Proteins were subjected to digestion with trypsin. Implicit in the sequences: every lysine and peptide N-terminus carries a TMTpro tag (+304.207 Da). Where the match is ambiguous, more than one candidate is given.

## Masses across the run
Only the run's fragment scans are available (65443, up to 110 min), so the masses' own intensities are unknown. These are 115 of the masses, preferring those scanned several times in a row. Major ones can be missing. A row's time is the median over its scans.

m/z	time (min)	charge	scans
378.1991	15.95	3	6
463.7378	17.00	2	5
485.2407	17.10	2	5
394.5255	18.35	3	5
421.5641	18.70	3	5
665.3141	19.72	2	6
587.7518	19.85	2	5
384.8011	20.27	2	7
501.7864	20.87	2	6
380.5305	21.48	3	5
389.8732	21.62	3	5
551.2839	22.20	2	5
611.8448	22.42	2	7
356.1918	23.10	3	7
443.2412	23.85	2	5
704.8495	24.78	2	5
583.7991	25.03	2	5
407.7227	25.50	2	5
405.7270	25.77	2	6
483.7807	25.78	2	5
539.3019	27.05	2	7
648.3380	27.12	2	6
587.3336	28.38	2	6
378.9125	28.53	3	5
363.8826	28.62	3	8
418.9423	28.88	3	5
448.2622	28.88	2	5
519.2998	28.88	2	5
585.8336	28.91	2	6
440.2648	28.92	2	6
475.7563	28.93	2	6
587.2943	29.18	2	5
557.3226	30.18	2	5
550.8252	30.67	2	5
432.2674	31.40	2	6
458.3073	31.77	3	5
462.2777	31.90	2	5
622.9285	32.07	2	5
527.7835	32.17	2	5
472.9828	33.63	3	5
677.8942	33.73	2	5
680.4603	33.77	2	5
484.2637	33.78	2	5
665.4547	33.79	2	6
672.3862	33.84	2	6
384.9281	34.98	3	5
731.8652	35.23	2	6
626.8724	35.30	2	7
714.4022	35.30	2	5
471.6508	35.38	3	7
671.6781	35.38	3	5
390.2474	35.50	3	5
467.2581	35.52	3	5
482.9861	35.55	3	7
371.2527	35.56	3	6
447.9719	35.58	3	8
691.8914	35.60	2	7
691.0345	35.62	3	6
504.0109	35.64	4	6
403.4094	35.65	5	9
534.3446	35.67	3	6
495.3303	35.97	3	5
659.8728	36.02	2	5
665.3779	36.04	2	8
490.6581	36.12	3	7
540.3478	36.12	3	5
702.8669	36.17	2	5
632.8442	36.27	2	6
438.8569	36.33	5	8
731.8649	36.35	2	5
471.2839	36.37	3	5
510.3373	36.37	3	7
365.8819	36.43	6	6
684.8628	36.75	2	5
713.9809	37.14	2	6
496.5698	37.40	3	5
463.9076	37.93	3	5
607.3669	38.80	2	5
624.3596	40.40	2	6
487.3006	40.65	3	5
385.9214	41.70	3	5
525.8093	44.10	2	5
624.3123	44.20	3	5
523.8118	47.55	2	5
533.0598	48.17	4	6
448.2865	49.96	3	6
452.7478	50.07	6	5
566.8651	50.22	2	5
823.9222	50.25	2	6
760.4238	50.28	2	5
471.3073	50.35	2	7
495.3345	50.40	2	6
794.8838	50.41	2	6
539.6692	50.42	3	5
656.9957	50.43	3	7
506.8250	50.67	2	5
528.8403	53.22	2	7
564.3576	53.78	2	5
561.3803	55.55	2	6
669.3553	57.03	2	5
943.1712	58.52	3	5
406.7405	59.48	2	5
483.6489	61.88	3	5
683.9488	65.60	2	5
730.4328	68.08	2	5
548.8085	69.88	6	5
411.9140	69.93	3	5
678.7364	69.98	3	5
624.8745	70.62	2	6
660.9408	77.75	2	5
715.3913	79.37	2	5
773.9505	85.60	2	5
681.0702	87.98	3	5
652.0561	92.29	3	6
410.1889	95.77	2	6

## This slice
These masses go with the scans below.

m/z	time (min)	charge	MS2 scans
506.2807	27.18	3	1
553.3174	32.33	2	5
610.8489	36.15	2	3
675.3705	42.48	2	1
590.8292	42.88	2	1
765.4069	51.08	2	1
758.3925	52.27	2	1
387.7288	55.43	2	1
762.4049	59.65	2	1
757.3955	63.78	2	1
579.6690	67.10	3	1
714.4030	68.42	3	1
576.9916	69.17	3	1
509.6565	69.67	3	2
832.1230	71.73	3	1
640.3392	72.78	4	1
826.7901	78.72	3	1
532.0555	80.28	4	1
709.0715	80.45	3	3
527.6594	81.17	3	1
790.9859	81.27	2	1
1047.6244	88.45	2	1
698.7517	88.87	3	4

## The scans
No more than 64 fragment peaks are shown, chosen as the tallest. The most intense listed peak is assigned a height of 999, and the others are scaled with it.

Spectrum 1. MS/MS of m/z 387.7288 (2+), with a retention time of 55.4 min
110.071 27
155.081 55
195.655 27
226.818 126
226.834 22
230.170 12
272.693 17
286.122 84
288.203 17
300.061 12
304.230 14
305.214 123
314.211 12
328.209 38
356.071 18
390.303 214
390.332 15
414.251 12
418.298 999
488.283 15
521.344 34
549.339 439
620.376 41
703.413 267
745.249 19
Peak annotations: nothing assigned
Sequence: no confident match

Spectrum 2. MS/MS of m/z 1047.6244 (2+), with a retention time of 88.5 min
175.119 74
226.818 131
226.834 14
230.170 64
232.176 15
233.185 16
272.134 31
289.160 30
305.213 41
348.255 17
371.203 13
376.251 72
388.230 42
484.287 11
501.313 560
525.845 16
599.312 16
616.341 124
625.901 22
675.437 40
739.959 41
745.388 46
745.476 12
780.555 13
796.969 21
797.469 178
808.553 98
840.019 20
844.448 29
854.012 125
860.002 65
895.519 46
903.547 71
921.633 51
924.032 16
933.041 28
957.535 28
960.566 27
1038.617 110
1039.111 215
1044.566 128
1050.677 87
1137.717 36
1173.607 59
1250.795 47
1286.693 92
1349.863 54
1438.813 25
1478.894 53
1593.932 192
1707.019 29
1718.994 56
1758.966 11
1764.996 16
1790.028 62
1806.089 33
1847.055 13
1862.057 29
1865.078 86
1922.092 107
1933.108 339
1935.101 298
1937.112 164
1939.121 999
Peak annotations: y4 501.313, precursor-NH3++ 1039.111, b9 1593.932, b9++ 797.469, y9 1044.566, b10++ 854.012, y5 616.341, precursor-H2O++ 1038.617, b2 808.553, y11 1286.693, b4 1050.677, y1 175.119, b1 376.251, b11++ 903.547, y12++ 860.002, y10 1173.607, y12 1718.994, b7 1349.863, b8 1478.894, b3 921.633, b6 1250.795, y6 745.388, y3 388.230, intact tag 305.213, b8++ 739.959, b7++ 675.437, b5 1137.717, b11 1806.089, y2-NH3 272.134, y2 289.160, b10 1707.019, y7 844.448, y8 957.535, b12++ 960.566, b6++ 625.901, a1 348.255, y5-NH3 599.312, y3-NH3 371.203, a2 780.555, y4-NH3 484.287
Sequence: AKLESLVEDLVNR [99%]

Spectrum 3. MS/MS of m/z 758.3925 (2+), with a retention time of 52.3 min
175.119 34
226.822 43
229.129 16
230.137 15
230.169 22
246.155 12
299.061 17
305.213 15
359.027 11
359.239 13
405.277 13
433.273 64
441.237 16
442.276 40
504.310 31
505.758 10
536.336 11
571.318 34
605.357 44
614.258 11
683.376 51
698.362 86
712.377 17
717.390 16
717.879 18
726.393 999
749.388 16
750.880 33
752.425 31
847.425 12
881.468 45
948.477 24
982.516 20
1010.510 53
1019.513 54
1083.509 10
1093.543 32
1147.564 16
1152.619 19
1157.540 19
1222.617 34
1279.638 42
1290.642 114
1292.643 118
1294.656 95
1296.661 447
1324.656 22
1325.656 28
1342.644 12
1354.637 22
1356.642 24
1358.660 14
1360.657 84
Peak annotations: precursor-CH4SO++ 726.393, b1 433.273, y9-CH4SO 1019.513, b6 1010.510, b5 881.468, b3 605.357, y4-CH4SO 442.276, y1 175.119, y5-CH4SO 571.318, b7-CH4SO 1093.543, b2 504.310, b4 752.425, y8-CH4SO 948.477, a6 982.516, b7 1157.540, y2-NH3 229.129, precursor-H2O++ 749.388, intact tag 305.213, a1 405.277, y3 359.239, y7-CH4SO 847.425, y2 246.155, y9 1083.509
Sequence: QATFEEM[Oxidation]IAR [90%]

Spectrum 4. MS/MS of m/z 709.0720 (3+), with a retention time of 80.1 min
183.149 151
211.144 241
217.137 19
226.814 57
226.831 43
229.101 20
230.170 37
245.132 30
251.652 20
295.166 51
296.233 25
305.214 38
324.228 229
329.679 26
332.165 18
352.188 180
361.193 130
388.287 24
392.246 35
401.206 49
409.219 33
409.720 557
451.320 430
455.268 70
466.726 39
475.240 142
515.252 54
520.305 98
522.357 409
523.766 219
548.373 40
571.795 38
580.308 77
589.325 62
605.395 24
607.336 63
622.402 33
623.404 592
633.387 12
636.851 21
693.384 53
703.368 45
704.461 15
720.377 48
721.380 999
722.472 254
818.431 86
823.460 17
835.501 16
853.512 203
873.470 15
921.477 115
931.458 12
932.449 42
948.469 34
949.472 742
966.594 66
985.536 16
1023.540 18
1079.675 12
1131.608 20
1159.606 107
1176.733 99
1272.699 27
Peak annotations: b4 721.380, b6 949.472, y3 623.404, y1 451.320, y2 522.357, y4 722.472, PI internal 211.144, PII internal 324.228, y5 853.512, PI-CO internal 183.149, a6 921.477, b8 1159.606, y8 1176.733, b2 520.305, b5 818.431, MPII internal 455.268, y6 966.594, b3 607.336, b3-H2O 589.325, a4 693.384, b4-H2O 703.368, b6-NH3 932.449, intact tag 305.214, b1 392.246, IM internal 245.132, b9 1272.699, y3-H2O 605.395, PM internal 229.101, a8 1131.608, IM-CO internal 217.137, MVT internal 332.165, y5-H2O 835.501, y4-H2O 704.461, b6-H2O 931.458, y7 1079.675
Sequence: SQSNPMPIIMVTAK [99%]

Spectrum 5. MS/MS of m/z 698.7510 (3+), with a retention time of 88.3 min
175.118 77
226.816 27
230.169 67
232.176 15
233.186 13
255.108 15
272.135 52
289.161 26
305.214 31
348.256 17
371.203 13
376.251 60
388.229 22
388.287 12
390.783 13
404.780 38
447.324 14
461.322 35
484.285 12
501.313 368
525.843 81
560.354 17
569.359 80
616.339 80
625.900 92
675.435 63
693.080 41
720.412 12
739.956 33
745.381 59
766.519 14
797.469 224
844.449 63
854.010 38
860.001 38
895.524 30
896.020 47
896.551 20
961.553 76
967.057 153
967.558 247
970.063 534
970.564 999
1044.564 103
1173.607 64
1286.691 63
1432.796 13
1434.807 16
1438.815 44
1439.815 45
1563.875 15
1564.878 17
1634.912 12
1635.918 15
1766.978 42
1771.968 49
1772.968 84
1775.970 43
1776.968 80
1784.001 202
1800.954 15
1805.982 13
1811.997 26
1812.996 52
The same neutral mass as scan 2, in a different charge state and at about the same time. Shared peaks include scan 2's y4, y5, y6, y7, y9, y10, y11 and y12++.
Peak annotations: y4 501.313, b9++ 797.469, y9 1044.564, b6++ 625.900, b4++ 525.843, b5++ 569.359, y5 616.339, y1 175.118, y10 1173.607, y11 1286.691, y7 844.449, b7++ 675.435, b1 376.251, y6 745.381, y2-NH3 272.135, precursor-NH3+++ 693.080, b10++ 854.010, y12++ 860.001, b2++ 404.780, b3++ 461.322, b8++ 739.956, intact tag 305.214, y2 289.161, y3 388.229, a1 348.256, b5-H2O++ 560.354, y3-NH3 371.203, y4-NH3 484.285
Sequence: AKLESLVEDLVNR [99%]

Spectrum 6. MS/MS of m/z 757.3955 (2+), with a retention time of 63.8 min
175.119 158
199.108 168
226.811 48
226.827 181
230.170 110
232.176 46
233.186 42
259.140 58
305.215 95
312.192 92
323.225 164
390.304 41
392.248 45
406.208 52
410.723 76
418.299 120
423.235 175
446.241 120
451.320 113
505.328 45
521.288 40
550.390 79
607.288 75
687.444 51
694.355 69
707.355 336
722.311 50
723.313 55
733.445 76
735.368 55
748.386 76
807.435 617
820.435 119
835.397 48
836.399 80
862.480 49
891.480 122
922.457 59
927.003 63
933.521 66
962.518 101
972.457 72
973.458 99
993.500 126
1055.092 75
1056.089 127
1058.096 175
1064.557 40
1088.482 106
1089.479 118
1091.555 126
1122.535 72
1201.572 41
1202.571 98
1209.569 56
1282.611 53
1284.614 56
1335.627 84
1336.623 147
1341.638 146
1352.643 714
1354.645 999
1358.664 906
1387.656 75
Peak annotations: y7 807.435, b4 707.355, y3 423.235, y1 175.119, b8 1091.555, y9 993.500, b6 891.480, b5 820.435, b7 962.518, intact tag 305.215, precursor-H2O++ 748.386, y10 1122.535, y6 694.355, y8 922.457, y2-NH3 259.140, y3-NH3 406.208, b1 392.248, b2 521.288
Sequence: SEADIAAEFTR [99%]

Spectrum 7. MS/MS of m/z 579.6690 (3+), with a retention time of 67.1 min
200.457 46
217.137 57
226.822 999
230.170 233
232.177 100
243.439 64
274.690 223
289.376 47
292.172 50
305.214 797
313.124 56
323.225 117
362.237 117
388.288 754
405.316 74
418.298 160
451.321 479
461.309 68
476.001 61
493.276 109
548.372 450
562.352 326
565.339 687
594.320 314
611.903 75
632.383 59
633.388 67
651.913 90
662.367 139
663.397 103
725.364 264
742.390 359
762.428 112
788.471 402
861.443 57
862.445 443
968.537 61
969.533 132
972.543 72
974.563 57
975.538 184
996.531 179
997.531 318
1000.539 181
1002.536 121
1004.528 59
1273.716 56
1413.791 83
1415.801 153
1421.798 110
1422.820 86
Peak annotations: intact tag 305.214, y1 451.321, y2 548.372, b5 862.445, y2++ 274.690, b6 975.538, b1 418.298, b3 662.367, y3 663.397
Sequence: IEDAELVDPK [99%]

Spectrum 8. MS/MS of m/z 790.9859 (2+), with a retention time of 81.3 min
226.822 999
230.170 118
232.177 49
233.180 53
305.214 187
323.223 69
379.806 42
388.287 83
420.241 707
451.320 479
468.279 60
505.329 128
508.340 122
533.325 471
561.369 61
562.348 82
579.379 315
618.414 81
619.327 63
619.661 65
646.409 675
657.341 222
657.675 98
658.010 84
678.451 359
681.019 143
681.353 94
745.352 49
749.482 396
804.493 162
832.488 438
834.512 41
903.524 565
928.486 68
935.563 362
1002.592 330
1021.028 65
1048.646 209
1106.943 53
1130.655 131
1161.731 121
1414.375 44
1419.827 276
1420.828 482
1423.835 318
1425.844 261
Peak annotations: b1 420.241, b3 646.409, b5 903.524, y1 451.320, b2 533.325, b4 832.488, y4 749.482, y5 935.563, y3 678.451, b6 1002.592, y2 579.379, y6 1048.646, intact tag 305.214, a4 804.493, b7 1130.655, a2 505.329, y7 1161.731, y2-NH3 562.348, a3 618.414, y2-H2O 561.369
Sequence: DILWAVQK [99%]

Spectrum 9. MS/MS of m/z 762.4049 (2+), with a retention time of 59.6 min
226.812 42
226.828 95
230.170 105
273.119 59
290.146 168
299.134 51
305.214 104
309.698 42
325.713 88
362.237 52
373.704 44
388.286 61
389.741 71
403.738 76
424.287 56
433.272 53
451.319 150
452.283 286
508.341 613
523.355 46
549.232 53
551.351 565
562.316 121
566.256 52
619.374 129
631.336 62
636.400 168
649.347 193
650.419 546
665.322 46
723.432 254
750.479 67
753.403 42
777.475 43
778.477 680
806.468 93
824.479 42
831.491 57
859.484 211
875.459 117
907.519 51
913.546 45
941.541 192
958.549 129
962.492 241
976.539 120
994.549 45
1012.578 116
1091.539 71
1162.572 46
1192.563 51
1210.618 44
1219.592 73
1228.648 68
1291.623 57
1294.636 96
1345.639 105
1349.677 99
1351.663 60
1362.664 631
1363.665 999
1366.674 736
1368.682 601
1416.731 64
Peak annotations: y8 962.492, b6 859.484, b4 649.347, y2 290.146, b7 958.549, b3 562.316, y7 875.459, intact tag 305.214, b10 1349.677, y9 1091.539, b4-H2O 631.336, y2-NH3 273.119, a6 831.491, y4-NH3 549.232, b2 433.272, b1 362.237, y4 566.256, y5 665.322, y10 1162.572, precursor-H2O++ 753.403
Sequence: GAESPIVFEDR [99%]

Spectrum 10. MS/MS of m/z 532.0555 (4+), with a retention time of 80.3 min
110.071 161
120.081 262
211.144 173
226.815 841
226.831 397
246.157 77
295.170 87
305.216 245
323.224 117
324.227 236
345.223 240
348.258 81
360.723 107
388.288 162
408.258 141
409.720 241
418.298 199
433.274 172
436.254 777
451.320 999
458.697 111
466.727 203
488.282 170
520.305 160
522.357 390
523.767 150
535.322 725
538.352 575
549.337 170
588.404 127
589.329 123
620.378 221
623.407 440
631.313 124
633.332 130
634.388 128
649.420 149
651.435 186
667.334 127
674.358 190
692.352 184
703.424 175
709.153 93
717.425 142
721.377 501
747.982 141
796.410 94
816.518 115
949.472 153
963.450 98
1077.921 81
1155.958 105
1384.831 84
The same neutral mass as scan 4, at another charge and at about the same time. Recurring here: scan 4's b2, b4, b6, y1, y2 and y3.
Peak annotations: y1 451.320, b4 721.377, y3 623.407, y2 522.357, intact tag 305.216, PII internal 324.227, b2 520.305, b6 949.472, b3-H2O 589.329
Sequence: SQSNPMPIIMVTAK [90%]

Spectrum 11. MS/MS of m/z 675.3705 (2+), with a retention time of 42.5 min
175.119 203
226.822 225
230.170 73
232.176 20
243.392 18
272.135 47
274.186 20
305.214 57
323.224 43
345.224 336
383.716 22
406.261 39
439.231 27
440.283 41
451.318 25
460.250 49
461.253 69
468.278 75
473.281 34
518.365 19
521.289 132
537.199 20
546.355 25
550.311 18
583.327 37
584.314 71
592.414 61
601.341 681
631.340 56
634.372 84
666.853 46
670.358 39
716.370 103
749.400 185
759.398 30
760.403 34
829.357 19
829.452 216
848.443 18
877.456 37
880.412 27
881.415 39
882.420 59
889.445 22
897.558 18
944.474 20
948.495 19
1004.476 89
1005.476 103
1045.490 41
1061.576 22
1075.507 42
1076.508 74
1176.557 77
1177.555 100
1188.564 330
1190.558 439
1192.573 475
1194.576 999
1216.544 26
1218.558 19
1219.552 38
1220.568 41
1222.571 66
Peak annotations: y5 601.341, y7 829.452, y1 175.119, b4 749.400, b2 521.289, y6 716.370, b3 634.372, y5-NH3 584.314, intact tag 305.214, y2-NH3 272.135, precursor-NH3++ 666.853, b1 406.261, b5 877.456, y4 473.281, b7 1061.576, y8 944.474, b6 948.495
Sequence: TDIN[Deamidated]QALNR [99%]

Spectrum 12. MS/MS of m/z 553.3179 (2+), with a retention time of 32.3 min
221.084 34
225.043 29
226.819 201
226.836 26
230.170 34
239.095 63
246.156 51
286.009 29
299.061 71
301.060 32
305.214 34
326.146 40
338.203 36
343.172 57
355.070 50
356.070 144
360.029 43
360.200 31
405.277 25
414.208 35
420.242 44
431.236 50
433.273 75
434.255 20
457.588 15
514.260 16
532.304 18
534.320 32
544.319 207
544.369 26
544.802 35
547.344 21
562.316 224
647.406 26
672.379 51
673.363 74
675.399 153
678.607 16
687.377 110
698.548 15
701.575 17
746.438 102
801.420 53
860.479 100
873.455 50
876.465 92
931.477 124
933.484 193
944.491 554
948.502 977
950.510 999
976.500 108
Peak annotations: b2 562.316, y5 544.319, b3 675.399, b4 746.438, b5 860.479, b1 433.273, y6 673.363, y3-NH3 343.172, y2 246.156, y4 431.236, y4-NH3 414.208, precursor-NH3++ 544.802, intact tag 305.214, a2 534.320, y3 360.200, a3 647.406, a1 405.277
Sequence: QELANAR [99%]

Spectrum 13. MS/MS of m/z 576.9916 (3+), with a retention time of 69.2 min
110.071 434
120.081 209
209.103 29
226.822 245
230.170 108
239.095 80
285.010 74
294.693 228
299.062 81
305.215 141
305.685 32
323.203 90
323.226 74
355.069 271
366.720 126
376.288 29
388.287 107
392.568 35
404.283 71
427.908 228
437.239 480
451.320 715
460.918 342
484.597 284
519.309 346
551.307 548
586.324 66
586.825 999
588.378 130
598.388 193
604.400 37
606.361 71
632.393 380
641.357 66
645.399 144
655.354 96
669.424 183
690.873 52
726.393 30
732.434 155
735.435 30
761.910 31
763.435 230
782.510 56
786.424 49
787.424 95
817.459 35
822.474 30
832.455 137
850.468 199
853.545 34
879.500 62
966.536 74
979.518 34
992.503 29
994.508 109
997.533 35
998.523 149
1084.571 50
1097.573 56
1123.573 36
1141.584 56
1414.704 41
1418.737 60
Peak annotations: y1 451.320, imm. H 110.071, b3 632.393, b2 519.309, b4 763.435, y2++ 294.693, imm. F 120.081, b5 850.468, y4 732.434, y3 645.399, intact tag 305.215, b5-H2O 832.455, y2 588.378, y4++ 366.720, y3++ 323.203, y6 966.536, b1 404.283, y5 879.500, b8 1141.584, y7 1097.573, b7 1084.571, a3 604.400, b8-H2O 1123.573, b6 997.533, b6-H2O 979.518, a4 735.435, a5 822.474, a1 376.288
Sequence: VDLMSFSGHK [99%]

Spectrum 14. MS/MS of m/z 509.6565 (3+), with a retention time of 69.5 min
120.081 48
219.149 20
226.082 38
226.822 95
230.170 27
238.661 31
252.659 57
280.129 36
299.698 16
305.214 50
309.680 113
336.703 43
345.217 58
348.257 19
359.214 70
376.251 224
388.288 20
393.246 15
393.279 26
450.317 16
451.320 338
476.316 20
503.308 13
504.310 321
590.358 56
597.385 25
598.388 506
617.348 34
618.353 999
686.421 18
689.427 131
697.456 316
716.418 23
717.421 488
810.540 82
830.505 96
Peak annotations: b3 618.353, y2 598.388, b4 717.421, y1 451.320, b2 504.310, y3 697.456, b1 376.251, a4 689.427, b5 830.505, y4 810.540, a3 590.358, intact tag 305.214, imm. F 120.081, a2 476.316, a1 348.257, y2++ 299.698
Sequence: AQNVIVFK [99%]

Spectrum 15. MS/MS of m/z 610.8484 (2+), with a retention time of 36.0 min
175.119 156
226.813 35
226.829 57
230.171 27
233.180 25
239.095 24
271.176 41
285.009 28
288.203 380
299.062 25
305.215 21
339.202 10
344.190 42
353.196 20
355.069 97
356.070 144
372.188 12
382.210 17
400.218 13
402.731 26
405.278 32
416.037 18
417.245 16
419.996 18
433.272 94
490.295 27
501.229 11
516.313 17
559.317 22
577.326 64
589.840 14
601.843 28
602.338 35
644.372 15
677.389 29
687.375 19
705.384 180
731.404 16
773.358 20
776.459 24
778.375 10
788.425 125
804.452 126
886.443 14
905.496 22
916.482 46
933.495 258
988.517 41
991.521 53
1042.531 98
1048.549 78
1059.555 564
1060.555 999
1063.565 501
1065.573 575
Peak annotations: y2 288.203, b6 933.495, b4 705.384, y1 175.119, b5 804.452, y7 788.425, b1 433.272, b3 577.326, y2-NH3 271.176, precursor-NH3++ 602.338, a1 405.278, a4 677.389, precursor-H2O++ 601.843, b2 490.295, a5 776.459, b3-H2O 559.317, a6 905.496, intact tag 305.215, b4-H2O 687.375, y4 516.313, y6 731.404, y3 417.245, y5 644.372, y3-NH3 400.218, GSQV internal 372.188
Sequence: QGSQVEIR [99%]

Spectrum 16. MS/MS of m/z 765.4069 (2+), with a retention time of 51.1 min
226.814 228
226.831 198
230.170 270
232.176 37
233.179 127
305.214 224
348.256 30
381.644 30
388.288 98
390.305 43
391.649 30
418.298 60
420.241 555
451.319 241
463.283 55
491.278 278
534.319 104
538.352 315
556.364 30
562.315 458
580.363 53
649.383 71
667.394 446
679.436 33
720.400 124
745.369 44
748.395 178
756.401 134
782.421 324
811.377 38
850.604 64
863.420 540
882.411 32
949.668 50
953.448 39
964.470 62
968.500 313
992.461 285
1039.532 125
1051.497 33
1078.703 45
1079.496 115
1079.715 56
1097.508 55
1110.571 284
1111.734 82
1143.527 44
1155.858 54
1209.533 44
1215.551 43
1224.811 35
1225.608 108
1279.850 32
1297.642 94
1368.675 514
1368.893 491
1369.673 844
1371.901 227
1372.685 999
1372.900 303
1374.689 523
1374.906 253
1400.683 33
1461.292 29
Peak annotations: b1 420.241, b5 863.420, b3 562.315, y3 667.394, y4 782.421, y2 538.352, y5 968.500, b6 992.461, y7 1110.571, b2 491.278, y1 451.319, intact tag 305.214, b4 748.395, precursor-H2O++ 756.401, y6 1039.532, a4 720.400, b7 1079.496, a3 534.319, y3-H2O 649.383, a6 964.470, a2 463.283, a7 1051.497
Sequence: DAAWDESK [99%]

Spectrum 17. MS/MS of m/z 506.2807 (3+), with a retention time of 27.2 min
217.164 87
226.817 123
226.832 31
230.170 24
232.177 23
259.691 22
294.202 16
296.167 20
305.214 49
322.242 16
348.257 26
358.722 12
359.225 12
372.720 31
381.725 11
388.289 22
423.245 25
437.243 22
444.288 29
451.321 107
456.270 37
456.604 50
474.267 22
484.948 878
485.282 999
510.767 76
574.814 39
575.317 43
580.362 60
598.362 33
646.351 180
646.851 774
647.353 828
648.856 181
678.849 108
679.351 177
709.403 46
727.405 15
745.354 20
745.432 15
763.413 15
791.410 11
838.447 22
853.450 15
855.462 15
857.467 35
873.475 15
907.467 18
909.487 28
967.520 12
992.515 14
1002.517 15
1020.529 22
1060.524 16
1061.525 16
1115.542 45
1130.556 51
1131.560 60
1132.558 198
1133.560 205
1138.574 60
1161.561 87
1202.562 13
Peak annotations: precursor-CH4SO+++ 13C 485.282, precursor-CH4SO+++ 484.948, y1 451.321, y2 580.362, intact tag 305.214, y3 709.403, y5 909.487, y4 838.447, b2-NH3++ 296.167, b5-CH4SO 873.475, b6-CH4SO 1002.517, y6-CH4SO 992.515, b4-NH3 791.410
Sequence: RM[Oxidation]AEEEK [90%]

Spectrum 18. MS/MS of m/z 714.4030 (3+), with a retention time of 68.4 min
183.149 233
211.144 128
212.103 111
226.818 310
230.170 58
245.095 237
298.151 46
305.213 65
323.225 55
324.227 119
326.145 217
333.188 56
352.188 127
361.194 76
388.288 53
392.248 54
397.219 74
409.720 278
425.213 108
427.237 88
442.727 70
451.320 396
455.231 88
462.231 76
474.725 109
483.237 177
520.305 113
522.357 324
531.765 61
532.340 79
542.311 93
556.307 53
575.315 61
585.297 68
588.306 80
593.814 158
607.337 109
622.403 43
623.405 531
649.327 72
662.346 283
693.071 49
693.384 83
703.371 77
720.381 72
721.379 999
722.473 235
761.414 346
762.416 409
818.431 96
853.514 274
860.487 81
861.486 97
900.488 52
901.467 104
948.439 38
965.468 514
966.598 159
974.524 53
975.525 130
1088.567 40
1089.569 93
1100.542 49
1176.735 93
Relative to scan 4, the neutral mass is about 15.99 Da heavier. The peaks in common include that scan's b5, y1, y2, y3, y4, y5, y6 and y8. Moved by the same mass: scan 4's b6 to 965.468.
Peak annotations: b4 721.379, y3 623.405, b6 965.468, y1 451.320, y2 522.357, y5 853.514, PM[Oxidation] internal 245.095, y4 722.473, PI-CO internal 183.149, y6 966.598, PI internal 211.144, PII internal 324.227, b2 520.305, NP internal 212.103, b3 607.337, b6-CH4SO 901.467, b5 818.431, y8 1176.735, PM[Oxidation]PI internal 455.231, a4 693.384, b4-H2O 703.371, intact tag 305.213, b1 392.248, precursor-CH4SO+++ 693.071, b6-NH3 948.439
Sequence: SQSNPM[Oxidation]PIIMVTAK [99%]

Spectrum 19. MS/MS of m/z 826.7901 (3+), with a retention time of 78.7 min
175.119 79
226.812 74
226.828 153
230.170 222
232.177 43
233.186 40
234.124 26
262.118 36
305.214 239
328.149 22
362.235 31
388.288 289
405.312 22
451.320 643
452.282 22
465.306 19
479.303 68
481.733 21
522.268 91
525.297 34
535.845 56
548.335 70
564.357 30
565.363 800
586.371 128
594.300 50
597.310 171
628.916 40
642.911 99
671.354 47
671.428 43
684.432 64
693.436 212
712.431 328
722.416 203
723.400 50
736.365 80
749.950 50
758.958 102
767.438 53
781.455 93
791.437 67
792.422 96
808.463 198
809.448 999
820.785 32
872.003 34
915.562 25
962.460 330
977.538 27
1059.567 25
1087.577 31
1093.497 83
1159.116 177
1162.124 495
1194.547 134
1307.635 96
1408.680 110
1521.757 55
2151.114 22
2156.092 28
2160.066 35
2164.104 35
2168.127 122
Peak annotations: y8 962.460, intact tag 305.214, b7++ 693.436, y10 1194.547, b5++ 586.371, y12 1408.680, b8++ 758.958, b6++ 642.911, y11 1307.635, y9 1093.497, y6 736.365, y1 175.119, b3++ 479.303, b7-H2O++ 684.432, b4++ 535.845, y13 1521.757, b8-H2O++ 749.950, b2 525.297, b10++ 872.003, precursor-H2O+++ 820.785, b1 362.235, y14++ 977.538, PET internal 328.149, y8++ 481.733
Sequence: GYKLTLTMPETMSIER [99%]

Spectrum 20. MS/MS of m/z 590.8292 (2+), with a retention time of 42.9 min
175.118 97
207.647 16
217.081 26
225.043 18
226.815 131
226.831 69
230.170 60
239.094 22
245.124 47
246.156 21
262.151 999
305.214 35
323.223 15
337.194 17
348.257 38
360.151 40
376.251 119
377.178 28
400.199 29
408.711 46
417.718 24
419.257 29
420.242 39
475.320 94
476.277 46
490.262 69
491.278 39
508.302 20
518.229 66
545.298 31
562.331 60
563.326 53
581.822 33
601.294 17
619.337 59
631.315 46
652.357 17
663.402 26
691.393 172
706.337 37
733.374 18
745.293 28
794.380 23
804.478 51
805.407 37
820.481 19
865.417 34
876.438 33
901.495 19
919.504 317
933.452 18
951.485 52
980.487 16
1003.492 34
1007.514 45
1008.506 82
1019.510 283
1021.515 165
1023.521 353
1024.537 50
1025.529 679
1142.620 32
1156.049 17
Peak annotations: y2 262.151, b6 919.504, b4 691.393, b1 376.251, y1 175.118, b2 475.320, y4 490.262, b5 804.478, y2-NH3 245.124, y3-NH3 360.151, a1 348.257, y6 706.337, y7 805.407, intact tag 305.214, precursor-H2O++ 581.822, y3 377.178, SE internal 217.081, a4 663.402, b6-H2O 901.495, y5-H2O 601.294
Sequence: AVSELDSR [90%]

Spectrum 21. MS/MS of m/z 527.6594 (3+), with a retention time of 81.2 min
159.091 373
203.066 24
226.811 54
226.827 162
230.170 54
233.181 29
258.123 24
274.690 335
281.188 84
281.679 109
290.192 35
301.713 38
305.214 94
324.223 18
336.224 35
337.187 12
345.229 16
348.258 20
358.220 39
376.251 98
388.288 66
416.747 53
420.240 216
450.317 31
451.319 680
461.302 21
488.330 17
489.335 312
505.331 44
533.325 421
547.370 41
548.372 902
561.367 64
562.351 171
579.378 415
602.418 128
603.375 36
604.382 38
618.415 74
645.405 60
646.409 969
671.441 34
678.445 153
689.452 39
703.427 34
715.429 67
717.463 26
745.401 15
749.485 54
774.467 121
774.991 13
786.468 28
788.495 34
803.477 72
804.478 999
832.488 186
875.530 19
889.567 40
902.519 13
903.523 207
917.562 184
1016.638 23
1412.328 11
Same neutral mass as scan 8, at another charge and at about the same time. Recurring here: scan 8's b2, b3, b4, b5, y1, y2, y3 and y4.
Peak annotations: b3 646.409, y1 451.319, b2 533.325, y2 579.378, imm. W 159.091, b1 420.240, b5 903.523, b4 832.488, y2-NH3 562.351, y3 678.445, y2-NH3++ 281.679, intact tag 305.214, a3 618.415, y2-H2O 561.367, y4 749.485, a2 505.331, y2++ 290.192, WA internal 258.123, a5 875.530
Sequence: DILWAVQK [99%]

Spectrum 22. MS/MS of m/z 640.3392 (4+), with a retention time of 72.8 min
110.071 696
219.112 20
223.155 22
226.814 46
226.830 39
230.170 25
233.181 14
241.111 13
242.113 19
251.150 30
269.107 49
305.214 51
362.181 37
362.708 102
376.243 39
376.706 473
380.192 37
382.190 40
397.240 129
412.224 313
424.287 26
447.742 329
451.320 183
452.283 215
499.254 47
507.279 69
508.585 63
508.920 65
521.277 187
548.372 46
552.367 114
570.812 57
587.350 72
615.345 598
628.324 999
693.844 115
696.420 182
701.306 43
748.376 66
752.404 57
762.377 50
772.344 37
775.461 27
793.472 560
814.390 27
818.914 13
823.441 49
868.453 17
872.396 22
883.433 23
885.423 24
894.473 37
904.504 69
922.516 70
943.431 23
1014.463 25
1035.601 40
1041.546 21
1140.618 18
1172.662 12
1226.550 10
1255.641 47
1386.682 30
Peak annotations: b8++ 628.324, imm. H 110.071, b2 615.345, y5 793.472, b3++ 376.706, b5++ 447.742, b4++ 412.224, b1 452.283, b6++ 521.277, y1 451.320, y4 696.420, y5++ 397.240, b9++ 693.844, y2 552.367, a2 587.350, y6 922.516, y6-H2O 904.504, b10+++ 13C 508.920, b10+++ 508.585, b7++ 570.812, b3 752.404, intact tag 305.214, b10++ 762.377, MH internal 269.107, b4 823.441, b8 1255.641, MHL internal 382.190, y7 1035.601, HLE-H2O internal 362.181, b5 894.473, HLE internal 380.192, b9 1386.682, HL internal 251.150, y5-H2O 775.461, a1 424.287, b12++ 883.433, HL-CO internal 223.155, b6 1041.546, AF internal 219.112, PGS internal 242.113, b7 1140.618, y13++ 868.453, b11++ 818.914, MH-CO internal 241.111, y8 1172.662
Sequence: FYHAAFVDMHLEPGSTK [99%]

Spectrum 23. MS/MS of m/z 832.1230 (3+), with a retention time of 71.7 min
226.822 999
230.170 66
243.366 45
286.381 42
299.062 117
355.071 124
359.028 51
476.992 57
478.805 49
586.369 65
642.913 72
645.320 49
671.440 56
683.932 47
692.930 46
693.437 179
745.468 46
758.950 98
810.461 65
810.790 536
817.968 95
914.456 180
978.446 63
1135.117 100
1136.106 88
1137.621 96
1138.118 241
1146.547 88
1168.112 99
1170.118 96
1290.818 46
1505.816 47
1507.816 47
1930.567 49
Against scan 19, this peptide measures about 16.00 Da heavier. Shared peaks include that scan's b5++, b6++, b7++ and b8++. Moved by the same mass: scan 19's y8 to 978.446.
Peak annotations: precursor-CH4SO+++ 810.790, y8-CH4SO 914.456, b7++ 693.437, b8++ 758.950, y10-CH4SO 1146.547, b6++ 642.913, b5++ 586.369, y8 978.446
Sequence: GYKLTLTMPETM[Oxidation]SIER [90%]

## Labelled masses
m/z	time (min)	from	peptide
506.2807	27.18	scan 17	RM[Oxidation]AEEEK
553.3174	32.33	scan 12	QELANAR
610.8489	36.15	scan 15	QGSQVEIR
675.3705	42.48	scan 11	TDIN[Deamidated]QALNR
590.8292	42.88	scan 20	AVSELDSR
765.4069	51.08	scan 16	DAAWDESK
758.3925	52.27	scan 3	QATFEEM[Oxidation]IAR
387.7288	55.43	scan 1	unknown
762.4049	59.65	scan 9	GAESPIVFEDR
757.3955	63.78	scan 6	SEADIAAEFTR
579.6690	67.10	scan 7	IEDAELVDPK
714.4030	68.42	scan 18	SQSNPM[Oxidation]PIIMVTAK
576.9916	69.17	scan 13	VDLMSFSGHK
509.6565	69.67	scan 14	AQNVIVFK
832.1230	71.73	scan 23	GYKLTLTMPETM[Oxidation]SIER
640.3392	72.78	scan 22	FYHAAFVDMHLEPGSTK
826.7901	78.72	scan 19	GYKLTLTMPETMSIER
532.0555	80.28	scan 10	SQSNPMPIIMVTAK
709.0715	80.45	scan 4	SQSNPMPIIMVTAK
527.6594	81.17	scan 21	DILWAVQK
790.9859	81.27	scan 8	DILWAVQK
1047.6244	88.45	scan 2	AKLESLVEDLVNR
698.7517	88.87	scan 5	AKLESLVEDLVNR